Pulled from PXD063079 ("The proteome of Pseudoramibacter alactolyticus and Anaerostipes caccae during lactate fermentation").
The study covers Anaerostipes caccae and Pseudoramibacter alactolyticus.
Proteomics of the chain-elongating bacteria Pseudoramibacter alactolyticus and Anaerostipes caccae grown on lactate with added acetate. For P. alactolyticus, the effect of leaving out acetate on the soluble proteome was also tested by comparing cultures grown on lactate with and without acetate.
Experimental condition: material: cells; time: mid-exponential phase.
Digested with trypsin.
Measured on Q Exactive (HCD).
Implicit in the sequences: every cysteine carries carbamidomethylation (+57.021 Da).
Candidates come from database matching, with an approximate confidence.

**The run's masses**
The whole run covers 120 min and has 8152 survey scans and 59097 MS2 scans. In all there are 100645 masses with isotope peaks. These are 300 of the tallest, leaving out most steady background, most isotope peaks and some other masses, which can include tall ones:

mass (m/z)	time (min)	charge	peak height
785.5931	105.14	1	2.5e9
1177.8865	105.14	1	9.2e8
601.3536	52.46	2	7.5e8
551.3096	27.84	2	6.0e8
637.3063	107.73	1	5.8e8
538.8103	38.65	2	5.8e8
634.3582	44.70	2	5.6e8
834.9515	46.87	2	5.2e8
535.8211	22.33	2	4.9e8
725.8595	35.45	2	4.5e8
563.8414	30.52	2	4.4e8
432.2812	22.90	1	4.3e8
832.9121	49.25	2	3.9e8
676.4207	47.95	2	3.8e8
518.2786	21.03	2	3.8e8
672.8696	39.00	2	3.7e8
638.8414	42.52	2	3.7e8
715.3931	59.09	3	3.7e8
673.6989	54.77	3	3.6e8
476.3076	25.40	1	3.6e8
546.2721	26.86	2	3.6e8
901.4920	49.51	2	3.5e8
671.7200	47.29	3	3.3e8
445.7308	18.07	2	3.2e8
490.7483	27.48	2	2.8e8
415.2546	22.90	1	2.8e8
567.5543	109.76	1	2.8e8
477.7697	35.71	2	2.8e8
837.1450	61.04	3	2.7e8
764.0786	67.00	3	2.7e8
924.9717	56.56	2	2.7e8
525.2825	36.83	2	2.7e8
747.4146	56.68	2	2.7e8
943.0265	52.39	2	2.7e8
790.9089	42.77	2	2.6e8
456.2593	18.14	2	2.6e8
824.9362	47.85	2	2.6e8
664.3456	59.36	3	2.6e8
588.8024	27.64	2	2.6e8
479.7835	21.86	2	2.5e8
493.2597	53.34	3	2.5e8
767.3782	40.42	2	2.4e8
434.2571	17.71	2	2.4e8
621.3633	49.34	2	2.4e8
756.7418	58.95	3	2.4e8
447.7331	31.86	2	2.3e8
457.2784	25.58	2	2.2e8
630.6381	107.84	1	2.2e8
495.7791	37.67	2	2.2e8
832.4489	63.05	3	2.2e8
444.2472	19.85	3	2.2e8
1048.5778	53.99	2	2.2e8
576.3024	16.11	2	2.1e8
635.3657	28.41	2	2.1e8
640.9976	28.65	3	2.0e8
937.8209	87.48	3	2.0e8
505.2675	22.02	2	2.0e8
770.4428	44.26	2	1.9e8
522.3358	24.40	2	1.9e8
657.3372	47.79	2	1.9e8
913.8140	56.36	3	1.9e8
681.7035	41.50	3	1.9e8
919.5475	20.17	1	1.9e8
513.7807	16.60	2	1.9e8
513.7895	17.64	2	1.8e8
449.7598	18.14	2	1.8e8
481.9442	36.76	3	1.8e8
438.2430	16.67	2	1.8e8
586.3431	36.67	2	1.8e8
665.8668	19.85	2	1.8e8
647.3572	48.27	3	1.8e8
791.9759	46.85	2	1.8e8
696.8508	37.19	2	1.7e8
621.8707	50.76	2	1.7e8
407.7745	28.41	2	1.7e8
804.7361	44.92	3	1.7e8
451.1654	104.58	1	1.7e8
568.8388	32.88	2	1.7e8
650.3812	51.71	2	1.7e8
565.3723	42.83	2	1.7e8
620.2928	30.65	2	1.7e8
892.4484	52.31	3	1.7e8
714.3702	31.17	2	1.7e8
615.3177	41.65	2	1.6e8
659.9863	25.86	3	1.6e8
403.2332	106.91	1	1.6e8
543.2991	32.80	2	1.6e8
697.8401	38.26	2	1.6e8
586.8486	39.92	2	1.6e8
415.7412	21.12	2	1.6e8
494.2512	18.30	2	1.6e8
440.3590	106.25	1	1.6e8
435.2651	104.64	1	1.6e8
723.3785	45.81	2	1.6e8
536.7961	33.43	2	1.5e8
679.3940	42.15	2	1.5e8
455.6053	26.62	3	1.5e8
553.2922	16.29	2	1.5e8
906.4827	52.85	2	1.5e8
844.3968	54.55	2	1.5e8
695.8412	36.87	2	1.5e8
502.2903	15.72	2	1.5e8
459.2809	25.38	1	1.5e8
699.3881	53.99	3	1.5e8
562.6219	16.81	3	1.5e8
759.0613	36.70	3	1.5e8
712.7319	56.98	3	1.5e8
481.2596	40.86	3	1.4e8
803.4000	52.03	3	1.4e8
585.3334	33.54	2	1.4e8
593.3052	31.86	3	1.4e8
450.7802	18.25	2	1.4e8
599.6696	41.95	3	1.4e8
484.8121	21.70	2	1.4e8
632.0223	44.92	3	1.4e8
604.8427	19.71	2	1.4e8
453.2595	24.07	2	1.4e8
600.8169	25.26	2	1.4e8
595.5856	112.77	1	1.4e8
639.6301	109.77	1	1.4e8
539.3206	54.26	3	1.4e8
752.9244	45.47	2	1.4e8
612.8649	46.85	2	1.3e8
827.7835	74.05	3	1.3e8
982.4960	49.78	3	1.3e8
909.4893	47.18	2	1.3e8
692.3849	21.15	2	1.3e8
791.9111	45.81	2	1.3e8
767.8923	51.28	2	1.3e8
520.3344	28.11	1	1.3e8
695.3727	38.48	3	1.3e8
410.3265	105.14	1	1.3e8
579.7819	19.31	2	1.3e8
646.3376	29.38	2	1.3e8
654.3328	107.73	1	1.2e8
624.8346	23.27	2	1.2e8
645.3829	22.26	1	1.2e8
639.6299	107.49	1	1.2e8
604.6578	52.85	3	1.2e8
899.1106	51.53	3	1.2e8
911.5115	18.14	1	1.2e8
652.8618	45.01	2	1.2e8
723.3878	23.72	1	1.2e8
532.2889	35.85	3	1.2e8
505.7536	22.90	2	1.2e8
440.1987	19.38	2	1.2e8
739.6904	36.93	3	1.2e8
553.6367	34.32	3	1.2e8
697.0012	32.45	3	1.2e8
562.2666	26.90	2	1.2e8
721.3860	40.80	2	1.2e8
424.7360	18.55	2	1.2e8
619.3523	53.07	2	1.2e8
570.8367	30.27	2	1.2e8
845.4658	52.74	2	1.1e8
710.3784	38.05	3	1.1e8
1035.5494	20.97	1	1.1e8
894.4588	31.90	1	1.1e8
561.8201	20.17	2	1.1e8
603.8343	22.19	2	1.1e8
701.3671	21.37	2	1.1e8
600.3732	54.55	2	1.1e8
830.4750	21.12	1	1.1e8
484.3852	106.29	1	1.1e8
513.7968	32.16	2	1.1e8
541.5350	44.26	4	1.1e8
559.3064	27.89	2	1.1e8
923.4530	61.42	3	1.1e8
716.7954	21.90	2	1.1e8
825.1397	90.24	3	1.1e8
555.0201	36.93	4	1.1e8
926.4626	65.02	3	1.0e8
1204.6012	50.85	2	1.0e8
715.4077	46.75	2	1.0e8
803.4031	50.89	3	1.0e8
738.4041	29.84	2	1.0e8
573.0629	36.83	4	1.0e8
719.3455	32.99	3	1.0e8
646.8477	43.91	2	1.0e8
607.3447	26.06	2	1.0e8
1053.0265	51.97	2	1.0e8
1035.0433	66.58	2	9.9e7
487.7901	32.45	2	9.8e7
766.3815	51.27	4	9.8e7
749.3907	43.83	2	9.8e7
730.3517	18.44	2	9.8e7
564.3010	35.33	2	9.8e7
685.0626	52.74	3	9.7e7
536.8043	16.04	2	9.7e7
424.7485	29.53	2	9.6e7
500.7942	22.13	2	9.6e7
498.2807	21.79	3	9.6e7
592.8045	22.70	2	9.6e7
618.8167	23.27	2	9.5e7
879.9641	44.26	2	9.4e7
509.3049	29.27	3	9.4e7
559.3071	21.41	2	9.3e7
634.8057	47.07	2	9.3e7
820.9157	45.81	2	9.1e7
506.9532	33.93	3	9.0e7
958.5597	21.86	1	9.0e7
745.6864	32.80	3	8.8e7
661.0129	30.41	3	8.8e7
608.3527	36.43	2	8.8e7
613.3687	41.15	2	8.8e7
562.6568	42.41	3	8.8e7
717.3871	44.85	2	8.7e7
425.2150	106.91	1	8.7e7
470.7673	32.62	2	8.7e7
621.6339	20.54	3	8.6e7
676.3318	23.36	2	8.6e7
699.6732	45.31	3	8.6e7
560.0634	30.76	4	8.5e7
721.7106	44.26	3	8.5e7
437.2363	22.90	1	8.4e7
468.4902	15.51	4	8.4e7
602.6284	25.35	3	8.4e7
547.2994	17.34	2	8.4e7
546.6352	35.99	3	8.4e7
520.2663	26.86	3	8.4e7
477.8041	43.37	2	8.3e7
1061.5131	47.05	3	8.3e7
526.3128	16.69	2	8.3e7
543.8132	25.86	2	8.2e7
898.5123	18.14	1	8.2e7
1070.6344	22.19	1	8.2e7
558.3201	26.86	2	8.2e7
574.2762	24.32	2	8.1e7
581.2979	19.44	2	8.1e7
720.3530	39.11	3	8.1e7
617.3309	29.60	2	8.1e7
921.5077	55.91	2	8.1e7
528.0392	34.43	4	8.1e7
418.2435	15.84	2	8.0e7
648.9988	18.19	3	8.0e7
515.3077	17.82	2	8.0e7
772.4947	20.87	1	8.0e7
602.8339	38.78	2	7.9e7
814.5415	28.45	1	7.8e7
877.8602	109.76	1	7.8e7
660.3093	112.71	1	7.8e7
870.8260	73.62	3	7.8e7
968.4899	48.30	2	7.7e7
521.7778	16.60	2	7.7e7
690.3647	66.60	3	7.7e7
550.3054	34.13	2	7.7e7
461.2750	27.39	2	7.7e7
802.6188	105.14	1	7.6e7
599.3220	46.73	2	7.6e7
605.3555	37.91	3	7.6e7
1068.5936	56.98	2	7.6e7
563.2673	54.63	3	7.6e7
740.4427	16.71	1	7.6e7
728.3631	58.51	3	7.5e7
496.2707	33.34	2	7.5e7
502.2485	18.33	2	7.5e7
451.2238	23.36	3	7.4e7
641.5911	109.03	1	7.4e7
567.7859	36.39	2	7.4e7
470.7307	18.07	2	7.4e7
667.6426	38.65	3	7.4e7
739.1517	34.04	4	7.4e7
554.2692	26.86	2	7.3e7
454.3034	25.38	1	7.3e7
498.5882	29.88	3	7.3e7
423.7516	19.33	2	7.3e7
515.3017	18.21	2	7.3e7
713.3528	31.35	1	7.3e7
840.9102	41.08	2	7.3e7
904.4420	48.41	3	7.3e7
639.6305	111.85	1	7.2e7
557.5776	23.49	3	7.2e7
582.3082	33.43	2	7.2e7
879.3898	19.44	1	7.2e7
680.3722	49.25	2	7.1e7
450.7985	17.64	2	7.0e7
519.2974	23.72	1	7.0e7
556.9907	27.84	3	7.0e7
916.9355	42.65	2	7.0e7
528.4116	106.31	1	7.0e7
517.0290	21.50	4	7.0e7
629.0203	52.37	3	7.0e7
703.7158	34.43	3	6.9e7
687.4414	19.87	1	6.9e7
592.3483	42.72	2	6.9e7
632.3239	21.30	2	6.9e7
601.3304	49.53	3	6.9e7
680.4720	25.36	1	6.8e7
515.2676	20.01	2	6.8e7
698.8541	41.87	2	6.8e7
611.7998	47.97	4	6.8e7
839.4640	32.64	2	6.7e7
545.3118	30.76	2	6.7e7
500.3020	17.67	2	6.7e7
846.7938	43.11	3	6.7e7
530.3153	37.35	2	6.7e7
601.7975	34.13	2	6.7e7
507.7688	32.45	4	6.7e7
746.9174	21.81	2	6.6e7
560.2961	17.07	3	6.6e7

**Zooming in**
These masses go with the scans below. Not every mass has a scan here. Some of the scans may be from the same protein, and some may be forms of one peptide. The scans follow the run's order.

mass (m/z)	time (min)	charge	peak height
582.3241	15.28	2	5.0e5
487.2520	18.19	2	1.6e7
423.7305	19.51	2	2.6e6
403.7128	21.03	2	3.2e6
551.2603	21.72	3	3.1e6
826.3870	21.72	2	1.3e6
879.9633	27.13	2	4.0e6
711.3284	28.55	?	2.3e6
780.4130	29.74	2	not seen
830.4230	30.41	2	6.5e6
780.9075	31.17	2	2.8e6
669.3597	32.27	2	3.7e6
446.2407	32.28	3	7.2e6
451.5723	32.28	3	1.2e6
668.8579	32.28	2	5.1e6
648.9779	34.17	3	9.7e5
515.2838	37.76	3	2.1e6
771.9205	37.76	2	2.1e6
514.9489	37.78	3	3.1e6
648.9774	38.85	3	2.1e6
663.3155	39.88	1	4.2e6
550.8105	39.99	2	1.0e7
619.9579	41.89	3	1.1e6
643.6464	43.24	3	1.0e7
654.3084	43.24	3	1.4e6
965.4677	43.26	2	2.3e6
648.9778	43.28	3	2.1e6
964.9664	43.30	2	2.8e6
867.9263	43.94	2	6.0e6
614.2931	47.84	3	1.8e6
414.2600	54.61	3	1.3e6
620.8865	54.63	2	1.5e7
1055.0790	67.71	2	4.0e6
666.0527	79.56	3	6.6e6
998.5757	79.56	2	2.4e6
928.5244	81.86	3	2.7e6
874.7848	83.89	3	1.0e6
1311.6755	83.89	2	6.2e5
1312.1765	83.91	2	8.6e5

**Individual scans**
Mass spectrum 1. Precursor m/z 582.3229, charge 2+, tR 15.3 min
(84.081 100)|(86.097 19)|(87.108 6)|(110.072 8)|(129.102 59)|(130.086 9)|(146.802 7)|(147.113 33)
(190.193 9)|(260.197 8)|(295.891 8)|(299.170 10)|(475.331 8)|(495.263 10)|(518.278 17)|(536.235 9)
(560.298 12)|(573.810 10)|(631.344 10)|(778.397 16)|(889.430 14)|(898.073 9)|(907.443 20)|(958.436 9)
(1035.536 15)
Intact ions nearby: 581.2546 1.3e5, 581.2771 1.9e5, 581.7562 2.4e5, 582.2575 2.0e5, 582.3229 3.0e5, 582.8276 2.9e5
What each peak is: y1 +K = 147.113 | y2 +L = 260.197 | y5 +GNE = 560.298 | y6 +A = 631.344 | y7 +F = 778.397 | y8 +E = 907.443 | y9 +K = 1035.536 | y9 2+ = 518.278 | y1-H2O = 129.102 | y1-NH3 = 130.086 | y8-H2O = 889.430 | prec-NH3 2+ = 573.810 | immonium K-NH3 = 84.081 | immonium L/I = 86.097
Best hit: KKEFAGNELK
Estimated probability: 0.90

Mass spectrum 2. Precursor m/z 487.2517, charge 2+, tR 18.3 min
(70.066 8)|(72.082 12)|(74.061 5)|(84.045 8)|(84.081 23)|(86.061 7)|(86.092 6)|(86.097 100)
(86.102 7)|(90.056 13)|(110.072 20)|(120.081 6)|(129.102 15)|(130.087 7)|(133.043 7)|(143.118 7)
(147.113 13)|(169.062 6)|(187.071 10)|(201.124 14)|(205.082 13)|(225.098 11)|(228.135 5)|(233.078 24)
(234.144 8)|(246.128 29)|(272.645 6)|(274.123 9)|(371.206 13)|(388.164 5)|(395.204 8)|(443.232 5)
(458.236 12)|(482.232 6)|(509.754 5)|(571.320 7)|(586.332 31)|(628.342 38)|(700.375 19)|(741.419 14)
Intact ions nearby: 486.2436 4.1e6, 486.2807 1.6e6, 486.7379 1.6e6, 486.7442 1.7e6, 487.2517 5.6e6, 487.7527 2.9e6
What each peak is: y5 = 586.332 | y6 +N = 700.375 | b2 +CL = 274.123 | b3 +N = 388.164 | a1 = 133.043 | a2 = 246.128 | immonium P = 70.066 | immonium L/I = 86.097
Best hit: CLNPISNR
Estimated probability: 0.70

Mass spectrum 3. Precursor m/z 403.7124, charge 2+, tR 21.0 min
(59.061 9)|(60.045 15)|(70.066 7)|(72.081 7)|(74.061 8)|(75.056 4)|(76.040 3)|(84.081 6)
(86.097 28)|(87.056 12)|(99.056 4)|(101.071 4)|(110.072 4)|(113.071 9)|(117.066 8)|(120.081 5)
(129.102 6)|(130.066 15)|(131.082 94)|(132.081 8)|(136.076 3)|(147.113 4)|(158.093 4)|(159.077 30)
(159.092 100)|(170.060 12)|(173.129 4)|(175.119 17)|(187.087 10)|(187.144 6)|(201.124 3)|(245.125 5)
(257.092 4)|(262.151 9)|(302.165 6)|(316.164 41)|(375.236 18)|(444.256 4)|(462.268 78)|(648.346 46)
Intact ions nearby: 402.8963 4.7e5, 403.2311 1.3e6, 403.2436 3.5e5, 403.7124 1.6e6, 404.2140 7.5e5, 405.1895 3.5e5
What each peak is: y1 +R = 175.119 | y2 +S = 262.151 | y3 +L = 375.236 | y4 +S = 462.268 | y5 +W = 648.346 | b2 +SA = 159.077 | y1-NH3 = 158.093 | y2-NH3 = 245.125 | y4-H2O = 444.256 | y5-NH3 2+ = 316.164 | a1 = 60.045 | a2 = 131.082 | int. SL-CO = 173.129 | int. SL = 201.124 | immonium L/I = 86.097 | immonium W = 159.092
Best hit: SAWSLSR
Estimated probability: 0.99

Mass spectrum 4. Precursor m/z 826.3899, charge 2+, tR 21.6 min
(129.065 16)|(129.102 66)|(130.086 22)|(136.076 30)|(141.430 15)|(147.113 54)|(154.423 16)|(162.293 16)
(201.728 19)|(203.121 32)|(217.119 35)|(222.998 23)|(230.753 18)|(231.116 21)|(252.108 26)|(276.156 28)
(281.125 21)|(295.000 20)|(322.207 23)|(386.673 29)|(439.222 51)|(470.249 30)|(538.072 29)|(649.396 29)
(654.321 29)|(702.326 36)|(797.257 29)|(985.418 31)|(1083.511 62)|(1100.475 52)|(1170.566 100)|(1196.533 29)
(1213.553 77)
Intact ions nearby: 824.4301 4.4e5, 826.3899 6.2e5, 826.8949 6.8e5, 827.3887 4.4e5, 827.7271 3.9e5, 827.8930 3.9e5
What each peak is: y1 +K = 147.113 | y2 +E = 276.156 | y3 +Y = 439.222 | y9 = 1083.511 | y10 +S = 1170.566 | y11 2+ +H = 654.321 | b2 +MV = 231.116 | b10 = 1100.475 | b11 +I = 1213.553 | y1-H2O = 129.102 | y1-NH3 = 130.086 | y12-H2O 2+ = 702.326 | b11-NH3 = 1196.533 | a2 = 203.121 | int. NH = 252.108 | immonium Y = 136.076
Best hit: MVNHSSSLDEIYEK
Estimated probability: 0.99

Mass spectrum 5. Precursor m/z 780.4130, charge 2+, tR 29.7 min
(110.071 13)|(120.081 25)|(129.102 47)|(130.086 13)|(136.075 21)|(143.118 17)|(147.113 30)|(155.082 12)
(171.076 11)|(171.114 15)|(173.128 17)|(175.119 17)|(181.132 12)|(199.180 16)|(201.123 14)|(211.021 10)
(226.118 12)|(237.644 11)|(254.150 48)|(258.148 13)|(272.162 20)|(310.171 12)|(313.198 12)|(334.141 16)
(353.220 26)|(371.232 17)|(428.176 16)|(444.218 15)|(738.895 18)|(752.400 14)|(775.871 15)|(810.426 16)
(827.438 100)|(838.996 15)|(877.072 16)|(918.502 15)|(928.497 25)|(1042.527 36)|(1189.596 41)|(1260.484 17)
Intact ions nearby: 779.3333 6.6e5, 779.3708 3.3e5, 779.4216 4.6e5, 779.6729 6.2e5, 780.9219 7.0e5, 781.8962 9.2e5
What each peak is: y1 +K = 147.113 | y9 = 827.438 | y10 +T = 928.497 | y11 +N = 1042.527 | y12 +F = 1189.596 | b2 +GI = 171.114 | b3 +T = 272.162 | b4 +V = 371.232 | y1-H2O = 129.102 | y1-NH3 = 130.086 | y9-NH3 = 810.426 | b3-H2O = 254.150 | b4-H2O = 353.220 | a2 = 143.118 | int. PG = 155.082 | int. TV-CO = 173.128 | int. TV = 201.123 | int. PGA = 226.118 | immonium F = 120.081
Best hit: GITVFNTPGANANGVK
Estimated probability: 0.90

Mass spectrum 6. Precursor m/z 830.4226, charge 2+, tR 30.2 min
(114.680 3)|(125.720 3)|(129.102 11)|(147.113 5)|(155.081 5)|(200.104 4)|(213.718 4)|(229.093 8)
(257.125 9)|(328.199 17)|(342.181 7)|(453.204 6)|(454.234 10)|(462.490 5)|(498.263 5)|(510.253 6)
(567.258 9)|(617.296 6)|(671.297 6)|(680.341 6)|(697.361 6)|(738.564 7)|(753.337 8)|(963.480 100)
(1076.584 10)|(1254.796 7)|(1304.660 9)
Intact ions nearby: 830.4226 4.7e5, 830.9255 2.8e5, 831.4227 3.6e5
What each peak is: y1 +K = 147.113 | y4 +YAE = 510.253 | y6 +NE = 753.337 | y8 +PL = 963.480 | y11 +NNI = 1304.660 | b3 +AGA = 200.104 | b4 +G = 257.125 | b8 = 697.361 | y1-H2O = 129.102 | b6-NH3 = 453.204 | b7-NH3 = 567.258 | b8-NH3 = 680.341 | int. NN = 229.093 | int. NNI = 342.181 | int. PLNEY = 617.296
Best hit: AGAGVNNIPLNEYAEK
Estimated probability: 0.90

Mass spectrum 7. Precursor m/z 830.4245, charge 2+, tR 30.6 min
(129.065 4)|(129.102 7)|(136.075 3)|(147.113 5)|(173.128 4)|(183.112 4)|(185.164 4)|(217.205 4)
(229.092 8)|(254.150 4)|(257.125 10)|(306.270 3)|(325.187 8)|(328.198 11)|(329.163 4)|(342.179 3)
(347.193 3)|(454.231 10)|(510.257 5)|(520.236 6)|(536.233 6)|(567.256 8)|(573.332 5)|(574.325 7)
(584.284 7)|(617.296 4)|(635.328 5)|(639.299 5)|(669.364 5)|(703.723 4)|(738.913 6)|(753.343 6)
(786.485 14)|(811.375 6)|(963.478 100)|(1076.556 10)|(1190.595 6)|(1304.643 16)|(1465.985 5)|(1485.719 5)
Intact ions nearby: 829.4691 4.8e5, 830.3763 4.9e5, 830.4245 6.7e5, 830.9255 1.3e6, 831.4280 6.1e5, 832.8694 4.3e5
The same precursor as scan 6 and at about the same time. Recurring here: that scan's b4, y1, y4, y6, y8 and y11.
What each peak is: y1 +K = 147.113 | y3 +AE = 347.193 | y4 +Y = 510.257 | y5 +E = 639.299 | y6 +N = 753.343 | y8 +PL = 963.478 | y9 +I = 1076.556 | y10 +N = 1190.595 | y11 +N = 1304.643 | b2 +AG = 129.065 | b4 +AG = 257.125 | b7 +VNN = 584.284 | y1-H2O = 129.102 | b7-NH3 = 567.256 | int. NN = 229.092 | int. NIP = 325.187 | int. NNI = 342.179 | int. PLNE = 454.231 | int. PLNEY = 617.296 | immonium Y = 136.075
Best hit: AGAGVNNIPLNEYAEK
Estimated probability: 0.99

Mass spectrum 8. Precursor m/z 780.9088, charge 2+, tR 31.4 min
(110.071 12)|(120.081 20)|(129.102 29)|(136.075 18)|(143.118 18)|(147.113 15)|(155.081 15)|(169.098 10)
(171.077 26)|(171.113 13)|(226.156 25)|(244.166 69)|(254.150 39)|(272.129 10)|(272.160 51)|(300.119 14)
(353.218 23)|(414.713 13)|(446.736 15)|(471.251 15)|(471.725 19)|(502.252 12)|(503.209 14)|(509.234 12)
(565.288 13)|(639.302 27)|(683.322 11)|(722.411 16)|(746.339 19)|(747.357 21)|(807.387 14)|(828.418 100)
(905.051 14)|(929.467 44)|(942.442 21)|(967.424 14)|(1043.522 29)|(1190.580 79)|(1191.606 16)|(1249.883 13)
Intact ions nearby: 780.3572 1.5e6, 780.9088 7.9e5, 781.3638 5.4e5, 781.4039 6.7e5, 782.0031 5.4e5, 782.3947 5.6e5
Against scan 5, this peptide measures about 0.99 Da heavier. Recurring here: scan 5's b2, b3 and y1. Shifted by that mass: scan 5's y9 to 828.418, y10 to 929.467, y12 to 1190.580.
What each peak is: y1 +K = 147.113 | y9 = 828.418 | y9 2+ = 414.713 | y10 +T = 929.467 | y12 +FN = 1190.580 | b2 +GI = 171.113 | b3 +T = 272.160 | y1-H2O = 129.102 | b3-H2O = 254.150 | b4-H2O = 353.218 | a2 = 143.118 | a3 = 244.166 | int. PG = 155.081 | immonium F = 120.081
Best hit: GITVFNTPGANAN(deam)GVK
Estimated probability: 0.65
Other candidates: GITVFNTPGAN(deam)ANGVK (confidence 0.25)
Same sequence; the site is what is uncertain.

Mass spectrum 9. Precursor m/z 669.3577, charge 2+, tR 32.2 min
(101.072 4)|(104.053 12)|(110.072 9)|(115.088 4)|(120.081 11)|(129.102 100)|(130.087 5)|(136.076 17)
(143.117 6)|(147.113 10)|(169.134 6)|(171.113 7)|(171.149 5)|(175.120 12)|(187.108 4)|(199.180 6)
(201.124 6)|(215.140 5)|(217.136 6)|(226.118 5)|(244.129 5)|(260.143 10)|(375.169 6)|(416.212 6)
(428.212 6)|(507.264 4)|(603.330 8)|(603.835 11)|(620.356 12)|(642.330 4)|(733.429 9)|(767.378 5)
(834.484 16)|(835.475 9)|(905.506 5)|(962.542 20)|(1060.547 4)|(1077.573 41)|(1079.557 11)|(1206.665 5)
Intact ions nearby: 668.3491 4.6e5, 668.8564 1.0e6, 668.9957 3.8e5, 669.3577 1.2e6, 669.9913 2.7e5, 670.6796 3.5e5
What each peak is: y1 +R = 175.120 | y4 +NFA = 507.264 | y5 +L = 620.356 | y6 +I = 733.429 | y7 +T = 834.484 | y8 +A = 905.506 | y9 +G = 962.542 | y10 +D = 1077.573 | y11 2+ +K = 603.330 | b2 +MK = 260.143 | b3 +D = 375.169 | y10-NH3 = 1060.547 | immonium M = 104.053 | immonium F = 120.081 | y11 2+ isotope = 603.835
Best hit: MKDGATILNFAR picked at isotope +1
Estimated probability: 0.99

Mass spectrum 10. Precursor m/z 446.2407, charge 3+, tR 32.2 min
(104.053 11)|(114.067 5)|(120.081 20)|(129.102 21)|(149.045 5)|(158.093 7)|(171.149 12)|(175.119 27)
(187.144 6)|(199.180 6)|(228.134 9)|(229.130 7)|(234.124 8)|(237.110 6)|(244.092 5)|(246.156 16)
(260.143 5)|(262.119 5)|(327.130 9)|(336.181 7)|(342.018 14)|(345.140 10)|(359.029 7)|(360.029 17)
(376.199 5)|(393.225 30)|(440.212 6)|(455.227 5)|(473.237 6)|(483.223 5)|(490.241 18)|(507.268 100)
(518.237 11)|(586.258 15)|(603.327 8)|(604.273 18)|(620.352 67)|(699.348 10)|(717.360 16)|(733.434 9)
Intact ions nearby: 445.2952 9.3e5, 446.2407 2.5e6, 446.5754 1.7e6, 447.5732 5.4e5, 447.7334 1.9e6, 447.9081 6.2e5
What each peak is: y1 +R = 175.119 | y2 +A = 246.156 | y3 +F = 393.225 | y4 +N = 507.268 | y5 +L = 620.352 | y6 +I = 733.434 | b2 +MK = 260.143 | b6 = 604.273 | b7 +I = 717.360 | y1-NH3 = 158.093 | y2-NH3 = 229.130 | y3-NH3 = 376.199 | y4-NH3 = 490.241 | b7-H2O = 699.348 | int. LN = 228.134 | int. NF-CO = 234.124 | int. DGA = 244.092 | int. NF = 262.119 | int. DGAT = 345.140 | immonium M = 104.053 | immonium F = 120.081
Best hit: MKDGATILNFAR
Estimated probability: 0.95

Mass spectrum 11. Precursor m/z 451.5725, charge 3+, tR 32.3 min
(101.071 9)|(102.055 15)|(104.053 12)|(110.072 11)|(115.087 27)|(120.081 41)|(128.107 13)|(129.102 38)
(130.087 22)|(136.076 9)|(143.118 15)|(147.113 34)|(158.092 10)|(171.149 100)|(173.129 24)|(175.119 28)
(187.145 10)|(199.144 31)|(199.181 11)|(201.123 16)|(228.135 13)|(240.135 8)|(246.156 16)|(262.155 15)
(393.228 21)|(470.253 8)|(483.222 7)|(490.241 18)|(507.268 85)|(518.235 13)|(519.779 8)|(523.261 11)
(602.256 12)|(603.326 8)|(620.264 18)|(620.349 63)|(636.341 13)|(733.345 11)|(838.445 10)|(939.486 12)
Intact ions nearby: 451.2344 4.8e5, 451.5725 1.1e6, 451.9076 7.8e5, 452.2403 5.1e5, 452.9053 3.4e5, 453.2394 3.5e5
Against scan 10, this peptide measures about 16.00 Da heavier. Recurring here: that scan's y1, y2, y3, y4 and y5. Moved by the same mass: scan 10's b6 to 620.264, b7 to 733.345.
What each peak is: y1 +R = 175.119 | y2 +A = 246.156 | y3 +F = 393.228 | y4 +N = 507.268 | y5 +L = 620.349 | y11 2+ = 603.326 | b6 = 620.264 | b7 +I = 733.345 | y1-NH3 = 158.092 | y4-NH3 = 490.241 | b6-H2O = 602.256 | int. LN = 228.135 | immonium M = 104.053 | immonium F = 120.081
Best hit: M(ox)KDGATILNFAR
Estimated probability: 0.99

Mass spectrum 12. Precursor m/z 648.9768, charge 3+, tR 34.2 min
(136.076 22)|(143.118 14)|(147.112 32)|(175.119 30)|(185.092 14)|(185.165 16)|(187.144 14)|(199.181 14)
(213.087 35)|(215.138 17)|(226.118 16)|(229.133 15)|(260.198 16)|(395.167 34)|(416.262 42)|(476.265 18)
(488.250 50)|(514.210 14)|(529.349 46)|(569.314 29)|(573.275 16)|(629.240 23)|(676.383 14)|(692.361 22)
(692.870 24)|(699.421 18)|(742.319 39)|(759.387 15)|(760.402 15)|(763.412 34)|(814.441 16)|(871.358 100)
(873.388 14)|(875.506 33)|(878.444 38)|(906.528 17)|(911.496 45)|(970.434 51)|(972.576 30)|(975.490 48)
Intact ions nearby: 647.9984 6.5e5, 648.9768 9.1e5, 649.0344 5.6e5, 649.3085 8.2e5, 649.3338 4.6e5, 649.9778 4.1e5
What each peak is: y1 +R = 175.119 | y4 +AVA = 416.262 | y5 +L = 529.349 | y6 +M(ox) = 676.383 | y7 +S = 763.412 | y8 +D = 878.444 | y9 +P = 975.490 | y9 2+ = 488.250 | b5 = 514.210 | b6 +D = 629.240 | b7 +L = 742.319 | b8 +E = 871.358 | b9 +V = 970.434 | y2-NH3 = 229.133 | y8-CH4SO = 814.441 | y9-CH4SO = 911.496 | int. PD-CO = 185.092 | int. PD = 213.087
Best hit: SASMHDLEVPDSM(ox)LAVAR
Estimated probability: 0.99

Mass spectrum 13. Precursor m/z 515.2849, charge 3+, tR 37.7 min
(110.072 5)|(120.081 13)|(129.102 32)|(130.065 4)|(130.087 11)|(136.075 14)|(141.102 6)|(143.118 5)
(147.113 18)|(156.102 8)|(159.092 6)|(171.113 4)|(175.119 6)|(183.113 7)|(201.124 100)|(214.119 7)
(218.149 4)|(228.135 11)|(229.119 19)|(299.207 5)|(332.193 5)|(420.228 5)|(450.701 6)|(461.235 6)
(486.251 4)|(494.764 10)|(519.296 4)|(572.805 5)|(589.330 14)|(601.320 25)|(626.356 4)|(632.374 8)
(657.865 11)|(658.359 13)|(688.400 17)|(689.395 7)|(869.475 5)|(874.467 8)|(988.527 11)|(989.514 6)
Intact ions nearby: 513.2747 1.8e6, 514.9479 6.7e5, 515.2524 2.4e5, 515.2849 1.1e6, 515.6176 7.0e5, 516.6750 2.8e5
What each peak is: y1 +K = 147.113 | y2 +A = 218.149 | y3 +N = 332.193 | y4 +E = 461.235 | y5 +K = 589.330 | y6 +V = 688.400 | y8 +NW = 988.527 | y8 2+ = 494.764 | y10 2+ +GV = 572.805 | y11 2+ +G = 601.320 | y12 2+ +I = 657.865 | b2 +DI = 229.119 | y1-H2O = 129.102 | y1-NH3 = 130.087 | y8-NH3 2+ = 486.251 | a2 = 201.124 | int. IG-CO = 143.118 | int. IG = 171.113 | int. VN = 214.119 | int. IGG = 228.135 | immonium W = 159.092
Best hit: DIIGGVNWVKENAK picked at isotope +1
Estimated probability: 0.99

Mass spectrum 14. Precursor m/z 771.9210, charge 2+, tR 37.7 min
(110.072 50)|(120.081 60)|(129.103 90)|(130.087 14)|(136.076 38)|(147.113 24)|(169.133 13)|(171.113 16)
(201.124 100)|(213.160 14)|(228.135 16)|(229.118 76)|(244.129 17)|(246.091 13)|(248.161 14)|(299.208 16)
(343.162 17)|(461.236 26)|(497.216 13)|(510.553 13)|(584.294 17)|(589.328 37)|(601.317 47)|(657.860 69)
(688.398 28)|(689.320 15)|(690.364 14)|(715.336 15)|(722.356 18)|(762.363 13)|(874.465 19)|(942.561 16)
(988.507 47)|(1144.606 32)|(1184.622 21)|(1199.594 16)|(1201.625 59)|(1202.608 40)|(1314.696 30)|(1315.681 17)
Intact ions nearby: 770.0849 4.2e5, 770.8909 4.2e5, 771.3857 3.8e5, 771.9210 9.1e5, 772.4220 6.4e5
What each peak is: y1 +K = 147.113 | y4 +ENA = 461.236 | y5 +K = 589.328 | y6 +V = 688.398 | y7 +W = 874.465 | y8 +N = 988.507 | y10 +GV = 1144.606 | y11 +G = 1201.625 | y11 2+ = 601.317 | y12 +I = 1314.696 | y12 2+ = 657.860 | b2 +DI = 229.118 | y1-H2O = 129.103 | y1-NH3 = 130.087 | a2 = 201.124 | int. IG = 171.113 | int. IGG = 228.135
Best hit: DIIGGVNWVKENAK
Estimated probability: 0.99

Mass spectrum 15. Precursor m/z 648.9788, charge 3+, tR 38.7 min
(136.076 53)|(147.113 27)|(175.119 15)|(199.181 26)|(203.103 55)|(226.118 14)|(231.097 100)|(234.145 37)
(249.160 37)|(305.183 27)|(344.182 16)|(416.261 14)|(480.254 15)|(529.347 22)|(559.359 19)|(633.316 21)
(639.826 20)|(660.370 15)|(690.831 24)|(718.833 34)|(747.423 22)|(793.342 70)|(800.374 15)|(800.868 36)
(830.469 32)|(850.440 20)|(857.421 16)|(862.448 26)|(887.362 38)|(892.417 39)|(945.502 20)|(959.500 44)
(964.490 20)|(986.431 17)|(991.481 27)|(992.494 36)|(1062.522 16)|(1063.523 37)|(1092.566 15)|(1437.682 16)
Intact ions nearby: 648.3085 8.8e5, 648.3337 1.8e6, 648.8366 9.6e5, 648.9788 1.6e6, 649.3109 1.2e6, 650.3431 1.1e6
The same precursor as scan 12, but 5 min later. A modification may sit on another residue here, which would move the fragments between the two sites. Recurring here: scan 12's y1, y4 and y5.
What each peak is: y1 +R = 175.119 | y4 +AVA = 416.261 | y5 +L = 529.347 | y7 +SM = 747.423 | y8 +D = 862.448 | y9 +P = 959.500 | y9 2+ = 480.254 | b8 = 887.362 | b9 +V = 986.431
Best hit: SASM(ox)HDLEVPDSMLAVAR
Estimated probability: 0.90
Probably mixed in: RMGWFDVVASK (2+, m/z 648.33): y1 = 147.113 | y2 = 234.145 | y3 = 305.183 | b6 = 793.342 | b7 = 892.417 | b8 = 991.481 | b9 = 1062.522

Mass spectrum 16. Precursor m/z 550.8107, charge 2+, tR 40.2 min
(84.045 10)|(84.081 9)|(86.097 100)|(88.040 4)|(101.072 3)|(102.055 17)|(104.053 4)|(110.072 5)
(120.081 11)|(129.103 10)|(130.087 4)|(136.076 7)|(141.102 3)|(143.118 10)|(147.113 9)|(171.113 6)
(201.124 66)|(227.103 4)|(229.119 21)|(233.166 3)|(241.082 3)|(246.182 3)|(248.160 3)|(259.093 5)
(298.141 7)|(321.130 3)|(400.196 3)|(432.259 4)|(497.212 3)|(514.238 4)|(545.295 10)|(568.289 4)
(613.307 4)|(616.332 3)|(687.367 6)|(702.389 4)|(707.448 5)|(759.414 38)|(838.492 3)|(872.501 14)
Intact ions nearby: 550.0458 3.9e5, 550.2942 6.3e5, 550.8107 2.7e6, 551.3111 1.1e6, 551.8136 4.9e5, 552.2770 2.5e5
Against scan 14, this peptide measures about 442.22 Da lighter. The peaks in common include that scan's b2 and y1. Shifted by that mass: scan 14's y6 to 246.182 (y2 here), y10 to 702.389 (y6 here), y11 to 759.414 (y7 here).
What each peak is: y1 +K = 147.113 | y2 +V = 246.182 | y3 +W = 432.259 | y6 +GVN = 702.389 | y7 +G = 759.414 | y8 +I = 872.501 | b2 +DI = 229.119 | y1-H2O = 129.103 | y1-NH3 = 130.087 | a1 = 88.040 | a2 = 201.124 | int. IG-CO = 143.118 | int. IG = 171.113 | int. VNW = 400.196 | immonium K-NH3 = 84.081 | immonium L/I = 86.097
Best hit: DIIGGVNWVK
Estimated probability: 0.99

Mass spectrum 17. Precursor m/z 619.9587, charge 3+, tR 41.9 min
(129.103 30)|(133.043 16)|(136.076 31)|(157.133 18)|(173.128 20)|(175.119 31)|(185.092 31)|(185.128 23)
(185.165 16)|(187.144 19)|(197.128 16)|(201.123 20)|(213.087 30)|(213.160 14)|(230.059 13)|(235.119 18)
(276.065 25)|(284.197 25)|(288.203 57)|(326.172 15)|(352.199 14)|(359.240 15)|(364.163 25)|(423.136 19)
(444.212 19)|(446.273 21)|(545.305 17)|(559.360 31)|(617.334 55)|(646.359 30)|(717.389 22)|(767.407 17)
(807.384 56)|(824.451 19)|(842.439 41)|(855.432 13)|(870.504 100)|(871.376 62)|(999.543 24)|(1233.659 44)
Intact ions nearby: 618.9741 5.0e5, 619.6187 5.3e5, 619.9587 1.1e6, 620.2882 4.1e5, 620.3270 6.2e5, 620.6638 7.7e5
What each peak is: y7 = 871.376 | b2 +CD = 276.065 | b3 +F = 423.136 | b7 2+ = 444.212 | y1-H2O = 129.103 | y7-CH4SO = 807.384 | a1 = 133.043 | immonium Y = 136.076
Best hit: CDFLTIHVPYM(ox)ESTK picked at isotope +1
Estimated probability: 0.55

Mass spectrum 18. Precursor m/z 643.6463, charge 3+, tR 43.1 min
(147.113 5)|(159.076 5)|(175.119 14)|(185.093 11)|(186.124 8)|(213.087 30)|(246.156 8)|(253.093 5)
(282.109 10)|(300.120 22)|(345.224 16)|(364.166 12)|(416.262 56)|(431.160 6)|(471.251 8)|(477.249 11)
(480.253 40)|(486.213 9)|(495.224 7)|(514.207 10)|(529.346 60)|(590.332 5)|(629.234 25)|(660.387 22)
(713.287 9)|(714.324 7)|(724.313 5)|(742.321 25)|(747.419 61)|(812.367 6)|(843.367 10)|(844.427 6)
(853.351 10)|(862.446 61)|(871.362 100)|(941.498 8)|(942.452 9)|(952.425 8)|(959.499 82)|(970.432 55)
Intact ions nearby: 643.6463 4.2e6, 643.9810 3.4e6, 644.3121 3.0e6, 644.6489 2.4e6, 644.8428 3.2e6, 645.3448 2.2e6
Relative to scan 12, the neutral mass is about 15.99 Da lighter. The peaks in common include scan 12's b5, b6, b7, b8, b9, y1, y4 and y5. Shifted by that mass, divided by the ion's charge: that scan's y6 to 660.387, y7 to 747.419, y8 to 862.446, y9 to 959.499, y9 2+ to 480.253.
What each peak is: y1 +R = 175.119 | y2 +A = 246.156 | y3 +V = 345.224 | y4 +A = 416.262 | y5 +L = 529.346 | y6 +M = 660.387 | y7 +S = 747.419 | y8 +D = 862.446 | y9 +P = 959.499 | y9 2+ = 480.253 | b2 +SA = 159.076 | b5 +SMH = 514.207 | b6 +D = 629.234 | b7 +L = 742.321 | b8 +E = 871.362 | b9 +V = 970.432 | y9-H2O 2+ = 471.251 | b7-H2O = 724.313 | b8-H2O = 853.351 | b9-H2O = 952.425 | a5 = 486.213 | a7 = 714.324 | a8 = 843.367 | int. PD-CO = 185.093 | int. PD = 213.087 | int. HD = 253.093 | int. PDS-H2O = 282.109 | int. PDS = 300.120 | int. PDSM = 431.160 | int. HDLE = 495.224
Best hit: SASMHDLEVPDSMLAVAR
Estimated probability: 0.99

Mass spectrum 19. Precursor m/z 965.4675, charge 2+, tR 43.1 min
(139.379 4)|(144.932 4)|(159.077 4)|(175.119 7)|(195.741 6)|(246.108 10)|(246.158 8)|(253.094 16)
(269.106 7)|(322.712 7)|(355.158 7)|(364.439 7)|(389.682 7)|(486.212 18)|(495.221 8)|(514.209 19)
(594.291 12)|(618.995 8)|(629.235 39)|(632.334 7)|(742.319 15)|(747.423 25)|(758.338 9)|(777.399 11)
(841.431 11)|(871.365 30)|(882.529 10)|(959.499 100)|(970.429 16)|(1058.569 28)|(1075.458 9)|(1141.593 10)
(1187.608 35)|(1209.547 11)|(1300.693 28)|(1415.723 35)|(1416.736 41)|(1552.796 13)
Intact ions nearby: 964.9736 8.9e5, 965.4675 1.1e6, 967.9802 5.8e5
What each peak is: y1 +R = 175.119 | y2 +A = 246.158 | y7 = 747.423 | y9 +PD = 959.499 | y10 +V = 1058.569 | y11 +E = 1187.608 | y12 +L = 1300.693 | y13 +D = 1415.723 | y14 +H = 1552.796 | b2 +SA = 159.077 | b3 +S = 246.108 | b5 +MH = 514.209 | b6 +D = 629.235 | b7 +L = 742.319 | b8 +E = 871.365 | b9 +V = 970.429 | a5 = 486.212 | int. HD = 253.094 | int. MH = 269.106 | int. HDLE = 495.221 | y13 isotope = 1416.736
Best hit: SASMHDLEVPDSMLAVAR picked at isotope +1
Estimated probability: 0.99

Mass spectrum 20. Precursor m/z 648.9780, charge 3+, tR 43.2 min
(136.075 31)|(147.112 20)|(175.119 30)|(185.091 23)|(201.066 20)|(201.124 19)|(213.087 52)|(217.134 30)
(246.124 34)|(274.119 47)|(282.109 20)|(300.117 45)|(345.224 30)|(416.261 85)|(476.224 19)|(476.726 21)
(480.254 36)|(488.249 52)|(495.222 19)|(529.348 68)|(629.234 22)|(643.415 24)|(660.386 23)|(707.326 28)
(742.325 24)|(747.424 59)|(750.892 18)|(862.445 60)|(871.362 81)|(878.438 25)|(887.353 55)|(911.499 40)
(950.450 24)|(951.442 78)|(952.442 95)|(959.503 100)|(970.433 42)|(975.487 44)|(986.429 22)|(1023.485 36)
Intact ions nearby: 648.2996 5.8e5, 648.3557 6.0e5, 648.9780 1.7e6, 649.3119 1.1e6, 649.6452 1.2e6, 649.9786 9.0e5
The same precursor as scan 15, but 4 min later. A modification may sit on another residue here, which would move the fragments between the two sites. The peaks in common include scan 15's y1, y4 and y5.
What each peak is: y1 +R = 175.119 | y3 +VA = 345.224 | y4 +A = 416.261 | y5 +L = 529.348 | y8 +DSM(ox) = 878.438 | y9 +P = 975.487 | y9 2+ = 488.249 | b6 = 629.234 | b7 +L = 742.325 | b8 +E = 871.362 | b9 +V = 970.433 | y9-CH4SO = 911.499 | int. PDS-H2O = 282.109 | int. PDS = 300.117 | int. HDLE = 495.222
Best hit: SASMHDLEVPDSM(ox)LAVAR
Estimated probability: 0.55
Other candidates: SASM(ox)HDLEVPDSMLAVAR (confidence 0.30); SASMHDLEVP(ox)DSMLAVAR (confidence 0.10)
Same sequence; the site is what is uncertain.

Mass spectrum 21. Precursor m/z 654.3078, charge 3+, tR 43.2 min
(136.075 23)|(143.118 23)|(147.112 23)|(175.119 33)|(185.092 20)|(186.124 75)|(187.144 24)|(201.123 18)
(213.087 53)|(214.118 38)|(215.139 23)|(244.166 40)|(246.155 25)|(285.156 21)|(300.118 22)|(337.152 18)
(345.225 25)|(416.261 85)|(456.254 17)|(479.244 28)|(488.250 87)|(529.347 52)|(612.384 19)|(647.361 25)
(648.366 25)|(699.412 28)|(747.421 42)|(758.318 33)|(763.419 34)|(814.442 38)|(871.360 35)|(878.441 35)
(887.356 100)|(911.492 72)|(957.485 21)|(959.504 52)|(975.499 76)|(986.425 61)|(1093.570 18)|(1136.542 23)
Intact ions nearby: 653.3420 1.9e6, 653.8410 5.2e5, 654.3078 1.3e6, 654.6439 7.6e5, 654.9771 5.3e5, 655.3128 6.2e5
Compared with scan 15, this peptide measures about 15.99 Da heavier. Recurring here: scan 15's b8, b9, y1, y4 and y5. Moved by the same mass, divided by the ion's charge: that scan's y7 to 763.419, y8 to 878.441, y9 to 975.499, y9 2+ to 488.250.
What each peak is: y1 +R = 175.119 | y2 +A = 246.155 | y3 +V = 345.225 | y4 +A = 416.261 | y5 +L = 529.347 | y7 +SM(ox) = 763.419 | y8 +D = 878.441 | y9 +P = 975.499 | y9 2+ = 488.250 | b7 = 758.318 | b8 +E = 887.356 | b9 +V = 986.425 | y6-CH4SO = 612.384 | y7-CH4SO = 699.412 | y8-CH4SO = 814.442 | y9-CH4SO = 911.492 | y9-H2O = 957.485 | y9-CH4SO 2+ = 456.254 | y9-H2O 2+ = 479.244 | int. PD-CO = 185.092 | int. PD = 213.087 | int. PDS = 300.118
Best hit: SASM(ox)HDLEVPDSM(ox)LAVAR
Estimated probability: 0.99

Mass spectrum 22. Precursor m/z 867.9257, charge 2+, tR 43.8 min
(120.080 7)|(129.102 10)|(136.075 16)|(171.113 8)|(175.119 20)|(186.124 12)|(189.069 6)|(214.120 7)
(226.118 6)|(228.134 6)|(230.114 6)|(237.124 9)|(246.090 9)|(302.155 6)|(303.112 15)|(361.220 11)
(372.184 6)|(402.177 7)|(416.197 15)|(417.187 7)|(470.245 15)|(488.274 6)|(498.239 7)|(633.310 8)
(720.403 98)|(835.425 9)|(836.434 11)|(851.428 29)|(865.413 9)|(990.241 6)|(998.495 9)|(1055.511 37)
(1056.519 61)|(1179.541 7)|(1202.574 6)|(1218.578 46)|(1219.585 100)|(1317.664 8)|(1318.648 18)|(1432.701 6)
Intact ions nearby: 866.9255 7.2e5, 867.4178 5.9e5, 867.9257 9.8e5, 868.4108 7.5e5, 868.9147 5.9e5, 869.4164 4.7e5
What each peak is: y1 +R = 175.119 | y3 +SV = 361.220 | y6 +PYV = 720.403 | y7 +D = 835.425 | y8 +Y = 998.495 | y9 +G = 1055.511 | y10 +Y = 1218.578 | b2 +LG = 171.113 | b3 +M = 302.155 | b4 +N = 416.197 | b5-NH3 = 498.239 | int. NV-CO = 186.124 | int. GM = 189.069 | int. NV = 214.120 | int. MN = 246.090 | int. GMN = 303.112 | immonium Y = 136.075 | y7 isotope = 836.434 | y9 isotope = 1056.519 | y10 isotope = 1219.585
Best hit: LGMNVYGYDPYVSVR picked at isotope +2
Estimated probability: 0.99

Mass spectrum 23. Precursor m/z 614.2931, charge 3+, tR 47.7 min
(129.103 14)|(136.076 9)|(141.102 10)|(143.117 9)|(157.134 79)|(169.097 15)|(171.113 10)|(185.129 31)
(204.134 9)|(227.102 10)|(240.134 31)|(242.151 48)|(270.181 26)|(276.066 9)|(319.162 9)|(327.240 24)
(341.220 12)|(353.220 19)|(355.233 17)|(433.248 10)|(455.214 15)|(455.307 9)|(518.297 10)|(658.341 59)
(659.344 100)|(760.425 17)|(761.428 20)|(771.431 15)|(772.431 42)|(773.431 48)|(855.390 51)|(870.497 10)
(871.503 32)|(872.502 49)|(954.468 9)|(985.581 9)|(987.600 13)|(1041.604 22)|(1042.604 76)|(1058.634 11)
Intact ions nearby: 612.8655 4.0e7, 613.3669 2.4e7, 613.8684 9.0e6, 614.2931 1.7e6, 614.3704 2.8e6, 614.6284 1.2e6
What each peak is: y7 = 855.390 | y8 +V = 954.468 | b2 +CD = 276.066 | y1-H2O = 129.103 | immonium Y = 136.076
Best hit: CDFLTIHVPYMESTK
Estimated probability: 0.60

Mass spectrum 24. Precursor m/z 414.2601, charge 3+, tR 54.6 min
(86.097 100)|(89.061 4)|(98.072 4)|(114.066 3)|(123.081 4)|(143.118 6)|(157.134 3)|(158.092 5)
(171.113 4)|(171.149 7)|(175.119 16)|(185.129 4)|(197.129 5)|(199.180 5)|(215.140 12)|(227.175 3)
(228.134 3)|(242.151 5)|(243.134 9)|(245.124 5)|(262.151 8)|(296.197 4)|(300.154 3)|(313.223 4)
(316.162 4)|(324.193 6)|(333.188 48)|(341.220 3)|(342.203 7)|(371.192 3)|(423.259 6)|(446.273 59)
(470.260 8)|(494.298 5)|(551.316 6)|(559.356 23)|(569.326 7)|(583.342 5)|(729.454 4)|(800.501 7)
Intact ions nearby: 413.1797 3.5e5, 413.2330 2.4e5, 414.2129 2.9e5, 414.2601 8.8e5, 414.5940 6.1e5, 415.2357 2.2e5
What each peak is: y1 +R = 175.119 | y2 +S = 262.151 | y3 +A = 333.188 | y4 +L = 446.273 | y5 +L = 559.356 | y8 +AGL = 800.501 | b2 +EL = 243.134 | b3 +V = 342.203 | b6 +VAG = 569.326 | y1-NH3 = 158.092 | y2-NH3 = 245.124 | y3-NH3 = 316.162 | b3-H2O = 324.193 | b4-H2O = 423.259 | b5-H2O = 494.298 | b6-H2O = 551.316 | a2 = 215.140 | int. VA-CO = 143.118 | int. LA-CO = 157.134 | int. VA = 171.113 | int. LA = 185.129 | int. LL-CO = 199.180 | int. LL = 227.175 | int. VAG = 228.134 | int. AGL = 242.151 | int. VAGL = 341.220 | immonium L/I = 86.097
Best hit: ELVVAGLLLASR
Estimated probability: 0.99

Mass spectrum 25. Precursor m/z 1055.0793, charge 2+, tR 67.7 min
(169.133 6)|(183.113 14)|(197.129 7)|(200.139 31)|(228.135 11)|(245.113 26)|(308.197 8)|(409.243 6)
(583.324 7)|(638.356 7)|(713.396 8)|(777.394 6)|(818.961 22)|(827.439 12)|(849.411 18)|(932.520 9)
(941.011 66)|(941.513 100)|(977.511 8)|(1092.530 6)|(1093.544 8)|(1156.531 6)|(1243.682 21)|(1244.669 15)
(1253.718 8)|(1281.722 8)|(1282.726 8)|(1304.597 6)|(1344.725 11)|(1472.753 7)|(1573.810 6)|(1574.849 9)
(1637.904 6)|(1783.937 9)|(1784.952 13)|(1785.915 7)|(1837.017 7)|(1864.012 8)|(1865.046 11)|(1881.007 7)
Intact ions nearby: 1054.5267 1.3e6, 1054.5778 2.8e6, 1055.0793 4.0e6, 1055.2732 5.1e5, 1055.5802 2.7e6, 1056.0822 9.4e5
What each peak is: no ion series assigned
Best hit: none found

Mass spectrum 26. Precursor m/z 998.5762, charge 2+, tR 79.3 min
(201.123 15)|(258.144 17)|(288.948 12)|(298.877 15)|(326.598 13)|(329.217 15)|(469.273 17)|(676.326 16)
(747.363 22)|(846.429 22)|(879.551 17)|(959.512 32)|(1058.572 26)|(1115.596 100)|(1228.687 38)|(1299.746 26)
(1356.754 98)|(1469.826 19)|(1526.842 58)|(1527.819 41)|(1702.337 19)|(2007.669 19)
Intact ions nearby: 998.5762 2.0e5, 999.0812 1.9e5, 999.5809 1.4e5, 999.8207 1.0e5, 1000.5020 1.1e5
What each peak is: y5 = 676.326 | y6 +A = 747.363 | y7 +V = 846.429 | y8 +L = 959.512 | y9 +V = 1058.572 | y10 +G = 1115.596 | y11 +I = 1228.687 | y12 +A = 1299.746 | y13 +G = 1356.754 | y14 +L = 1469.826 | y15 +G = 1526.842 | b2 +SI = 201.123 | b3 +G = 258.144
Best hit: SIGVIGLGAIGVLVANICNR
Estimated probability: 0.99

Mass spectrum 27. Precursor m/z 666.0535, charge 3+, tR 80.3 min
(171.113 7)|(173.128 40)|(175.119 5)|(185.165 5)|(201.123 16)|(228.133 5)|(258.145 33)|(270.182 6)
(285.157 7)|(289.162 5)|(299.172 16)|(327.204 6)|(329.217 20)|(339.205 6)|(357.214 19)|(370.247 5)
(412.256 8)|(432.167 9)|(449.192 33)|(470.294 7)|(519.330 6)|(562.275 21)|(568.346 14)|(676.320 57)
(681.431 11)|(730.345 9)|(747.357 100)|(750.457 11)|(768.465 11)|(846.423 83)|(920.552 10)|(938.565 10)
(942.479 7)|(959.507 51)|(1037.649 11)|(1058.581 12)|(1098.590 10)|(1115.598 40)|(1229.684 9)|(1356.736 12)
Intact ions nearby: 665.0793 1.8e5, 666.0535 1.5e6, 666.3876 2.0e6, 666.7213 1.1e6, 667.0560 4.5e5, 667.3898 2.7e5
The same neutral mass as scan 26, in a different charge state. The peaks in common include scan 26's b3, y5, y6, y7, y8, y9, y10 and y13.
What each peak is: y1 +R = 175.119 | y2 +N = 289.162 | y3 +C = 449.192 | y4 +I = 562.275 | y5 +N = 676.320 | y6 +A = 747.357 | y7 +V = 846.423 | y8 +L = 959.507 | y9 +V = 1058.581 | y10 +G = 1115.598 | y13 +GAI = 1356.736 | b2 +SI = 201.123 | b3 +G = 258.145 | b4 +V = 357.214 | b5 +I = 470.294 | b9 = 768.465 | b11 +IG = 938.565 | y3-NH3 = 432.167 | y8-NH3 = 942.479 | b4-H2O = 339.205 | b9-H2O = 750.457 | b11-H2O = 920.552 | a2 = 173.128 | a4 = 329.217 | int. IG = 171.113 | int. NI = 228.133 | int. IGV = 270.182 | int. VAN = 285.157 | int. ANI = 299.172 | int. GVIG = 327.204
Best hit: SIGVIGLGAIGVLVANICNR
Estimated probability: 0.99

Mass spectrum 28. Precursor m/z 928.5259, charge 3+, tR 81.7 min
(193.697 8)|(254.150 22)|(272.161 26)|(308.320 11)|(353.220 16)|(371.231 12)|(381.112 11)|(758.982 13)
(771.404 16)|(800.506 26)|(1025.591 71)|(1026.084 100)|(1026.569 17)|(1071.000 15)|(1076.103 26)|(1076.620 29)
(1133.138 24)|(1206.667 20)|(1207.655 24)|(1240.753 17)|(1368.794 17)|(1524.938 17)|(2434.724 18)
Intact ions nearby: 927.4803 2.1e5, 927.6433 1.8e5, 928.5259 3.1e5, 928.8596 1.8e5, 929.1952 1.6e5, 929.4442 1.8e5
What each peak is: y8 = 800.506 | y12 = 1240.753 | y15 +GVK = 1524.938 | y21 2+ = 1025.591 | y22 2+ +T = 1076.103 | y23 2+ +N = 1133.138 | y24 2+ +F = 1206.667 | b3 +GIT = 272.161 | b4 +V = 371.231 | b3-H2O = 254.150 | b4-H2O = 353.220 | y21 2+ isotope = 1026.084
Best hit: GITVFNTPGANAN(deam)GVKELVVAGLLLASR picked at isotope +1
Estimated probability: 0.75
Other candidates: GITVFNTPGAN(deam)ANGVKELVVAGLLLASR picked at isotope +1 (confidence 0.15)

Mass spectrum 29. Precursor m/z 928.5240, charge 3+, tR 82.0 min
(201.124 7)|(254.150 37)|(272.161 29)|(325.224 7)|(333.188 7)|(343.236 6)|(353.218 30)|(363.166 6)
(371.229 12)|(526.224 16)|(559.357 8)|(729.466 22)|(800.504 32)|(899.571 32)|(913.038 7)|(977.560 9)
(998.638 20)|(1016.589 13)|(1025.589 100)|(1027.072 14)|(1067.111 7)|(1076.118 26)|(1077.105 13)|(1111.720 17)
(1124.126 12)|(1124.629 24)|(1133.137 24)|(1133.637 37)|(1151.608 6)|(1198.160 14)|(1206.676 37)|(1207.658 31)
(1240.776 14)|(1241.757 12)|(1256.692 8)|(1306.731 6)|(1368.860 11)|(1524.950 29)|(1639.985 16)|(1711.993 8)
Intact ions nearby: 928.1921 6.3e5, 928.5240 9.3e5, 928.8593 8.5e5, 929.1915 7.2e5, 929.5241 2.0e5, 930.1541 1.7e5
What each peak is: y3 +ASR = 333.188 | y5 +LL = 559.357 | y7 +GL = 729.466 | y8 +A = 800.504 | y9 +V = 899.571 | y10 +V = 998.638 | y11 +L = 1111.720 | y12 +E = 1240.776 | y13 +K = 1368.860 | y15 +GV = 1524.950 | y16 +N(deam) = 1639.985 | y18 2+ +NA = 913.038 | y21 2+ +PGA = 1025.589 | y22 2+ +T = 1076.118 | y23 2+ +N = 1133.137 | y24 2+ +F = 1206.676 | y26 2+ +TV = 1306.731 | b3 +GIT = 272.161 | b4 +V = 371.229 | y21-H2O 2+ = 1016.589 | y22-H2O 2+ = 1067.111 | y23-H2O 2+ = 1124.126 | y23-NH3 2+ = 1124.629 | y24-NH3 2+ = 1198.160 | b3-H2O = 254.150 | b4-H2O = 353.218 | a4 = 343.236 | int. TV = 201.124 | int. FNT = 363.166 | int. PGANAN(deam) = 526.224 | y23 2+ isotope = 1133.637
Best hit: GITVFNTPGANAN(deam)GVKELVVAGLLLASR picked at isotope +1
Estimated probability: 0.85

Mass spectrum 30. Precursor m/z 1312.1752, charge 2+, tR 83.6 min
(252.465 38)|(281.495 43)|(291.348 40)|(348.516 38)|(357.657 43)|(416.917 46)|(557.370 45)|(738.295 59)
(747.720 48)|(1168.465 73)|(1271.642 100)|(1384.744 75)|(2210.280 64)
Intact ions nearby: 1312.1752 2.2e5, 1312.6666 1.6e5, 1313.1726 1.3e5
What each peak is: y5 = 557.370 | y12 = 1271.642 | y13 +I = 1384.744
Best hit: GLDLFTSEFEVIDDLNAADAVLVR picked at isotope +1
Estimated probability: 0.60

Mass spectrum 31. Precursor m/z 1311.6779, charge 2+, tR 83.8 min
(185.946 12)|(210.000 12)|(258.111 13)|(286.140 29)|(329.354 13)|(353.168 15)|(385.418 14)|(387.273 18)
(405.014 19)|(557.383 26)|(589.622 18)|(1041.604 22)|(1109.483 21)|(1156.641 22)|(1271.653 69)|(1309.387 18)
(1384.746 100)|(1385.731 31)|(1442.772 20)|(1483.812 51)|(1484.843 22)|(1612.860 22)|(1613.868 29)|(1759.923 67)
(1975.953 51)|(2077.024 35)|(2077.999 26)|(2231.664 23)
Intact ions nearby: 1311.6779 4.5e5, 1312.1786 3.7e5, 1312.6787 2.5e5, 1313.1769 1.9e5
What each peak is: y3 +LVR = 387.273 | y5 +AV = 557.383 | y10 = 1041.604 | y11 +D = 1156.641 | y12 +D = 1271.653 | y13 +I = 1384.746 | y14 +V = 1483.812 | y15 +E = 1612.860 | y16 +F = 1759.923 | y19 +TSE = 2077.024 | b3 +GLD = 286.140 | int. AAD = 258.111 | y15 isotope = 1613.868
Best hit: GLDLFTSEFEVIDDLNAADAVLVR
Estimated probability: 0.90

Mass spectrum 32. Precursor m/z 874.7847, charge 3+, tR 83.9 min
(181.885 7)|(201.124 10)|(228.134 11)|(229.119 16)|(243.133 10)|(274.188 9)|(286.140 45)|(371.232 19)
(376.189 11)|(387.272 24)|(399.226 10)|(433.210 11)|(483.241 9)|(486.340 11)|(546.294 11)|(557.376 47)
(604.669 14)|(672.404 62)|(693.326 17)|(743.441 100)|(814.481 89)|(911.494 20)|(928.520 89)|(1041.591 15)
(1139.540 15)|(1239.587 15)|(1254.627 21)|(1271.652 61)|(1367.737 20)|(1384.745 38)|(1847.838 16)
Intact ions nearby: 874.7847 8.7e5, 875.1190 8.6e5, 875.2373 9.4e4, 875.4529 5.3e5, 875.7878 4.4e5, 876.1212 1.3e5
Same neutral mass as scan 31, in a different charge state and at about the same time. Recurring here: scan 31's b3, y3, y5, y12 and y13.
What each peak is: y2 +VR = 274.188 | y3 +L = 387.272 | y4 +V = 486.340 | y5 +A = 557.376 | y6 +D = 672.404 | y7 +A = 743.441 | y8 +A = 814.481 | y9 +N = 928.520 | y12 +DDL = 1271.652 | y13 +I = 1384.745 | b3 +GLD = 286.140 | b4 +L = 399.226 | b5 +F = 546.294 | b10 = 1139.540 | y9-NH3 = 911.494 | y12-NH3 = 1254.627 | a4 = 371.232 | int. LD-CO = 201.124 | int. LN = 228.134 | int. LD = 229.119 | int. DLF = 376.189
Best hit: GLDLFTSEFEVIDDLNAADAVLVR
Estimated probability: 0.99

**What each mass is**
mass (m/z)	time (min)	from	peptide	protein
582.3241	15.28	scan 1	KKEFAGNELK	pdxB
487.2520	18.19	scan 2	CLNPISNR (uncertain)	pdxB, if the peptide is right
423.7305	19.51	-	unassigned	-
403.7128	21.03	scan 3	SAWSLSR	pdxB
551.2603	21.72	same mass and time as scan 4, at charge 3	MVNHSSSLDEIYEK	pdxB
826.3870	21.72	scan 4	MVNHSSSLDEIYEK	pdxB
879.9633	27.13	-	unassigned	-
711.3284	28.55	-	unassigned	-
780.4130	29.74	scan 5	GITVFNTPGANANGVK	pdxB
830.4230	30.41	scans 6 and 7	AGAGVNNIPLNEYAEK	pdxB
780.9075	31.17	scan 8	GITVFNTPGANAN(deam)GVK (site uncertain)	pdxB
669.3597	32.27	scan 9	MKDGATILNFAR picked at isotope +1	pdxB
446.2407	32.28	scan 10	MKDGATILNFAR	pdxB
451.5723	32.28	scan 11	M(ox)KDGATILNFAR	pdxB
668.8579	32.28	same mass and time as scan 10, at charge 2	MKDGATILNFAR	pdxB
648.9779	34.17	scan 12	SASMHDLEVPDSM(ox)LAVAR	pdxB
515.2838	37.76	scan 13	DIIGGVNWVKENAK picked at isotope +1	pdxB
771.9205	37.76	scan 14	DIIGGVNWVKENAK	pdxB
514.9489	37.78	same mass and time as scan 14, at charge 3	DIIGGVNWVKENAK	pdxB
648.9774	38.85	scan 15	SASM(ox)HDLEVPDSMLAVAR	pdxB
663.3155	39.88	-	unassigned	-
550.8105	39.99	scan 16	DIIGGVNWVK	pdxB
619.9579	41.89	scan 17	CDFLTIHVPYM(ox)ESTK picked at isotope +1 (uncertain)	pdxB, if the peptide is right
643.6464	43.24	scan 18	SASMHDLEVPDSMLAVAR	pdxB
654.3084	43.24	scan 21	SASM(ox)HDLEVPDSM(ox)LAVAR	pdxB
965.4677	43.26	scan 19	SASMHDLEVPDSMLAVAR picked at isotope +1	pdxB
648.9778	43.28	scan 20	SASMHDLEVPDSM(ox)LAVAR (site uncertain)	pdxB
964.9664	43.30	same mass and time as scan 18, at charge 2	SASMHDLEVPDSMLAVAR	pdxB
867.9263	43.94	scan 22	LGMNVYGYDPYVSVR picked at isotope +2	pdxB
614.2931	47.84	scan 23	CDFLTIHVPYMESTK (uncertain)	pdxB, if the peptide is right
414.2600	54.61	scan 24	ELVVAGLLLASR	pdxB
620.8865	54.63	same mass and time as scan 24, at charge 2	ELVVAGLLLASR	pdxB
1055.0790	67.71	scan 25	unassigned	-
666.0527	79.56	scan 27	SIGVIGLGAIGVLVANICNR	pdxB
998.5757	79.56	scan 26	SIGVIGLGAIGVLVANICNR	pdxB
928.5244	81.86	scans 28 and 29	GITVFNTPGANAN(deam)GVKELVVAGLLLASR picked at isotope +1	pdxB
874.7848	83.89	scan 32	GLDLFTSEFEVIDDLNAADAVLVR	pdxB
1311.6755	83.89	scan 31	GLDLFTSEFEVIDDLNAADAVLVR	pdxB
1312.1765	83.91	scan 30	GLDLFTSEFEVIDDLNAADAVLVR picked at isotope +1 (uncertain)	pdxB, if the peptide is right

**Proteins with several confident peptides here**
- Scans 1, 3, 4, 5, 6, 7, 8, 9, 10, 11, 12, 13, 14, 15, 16, 18, 19, 20, 21, 22, 24, 26, 27, 28, 29, 31 and 32: 14 peptides of D-3-phosphoglycerate dehydrogenase (pdxB, B0MCE6, Anaerostipes caccae). These scans cover residues 14-113, 125-134, 137-192 and 218-229 of its 386 residues. Scans 2, 17, 23 and 30 may belong here too.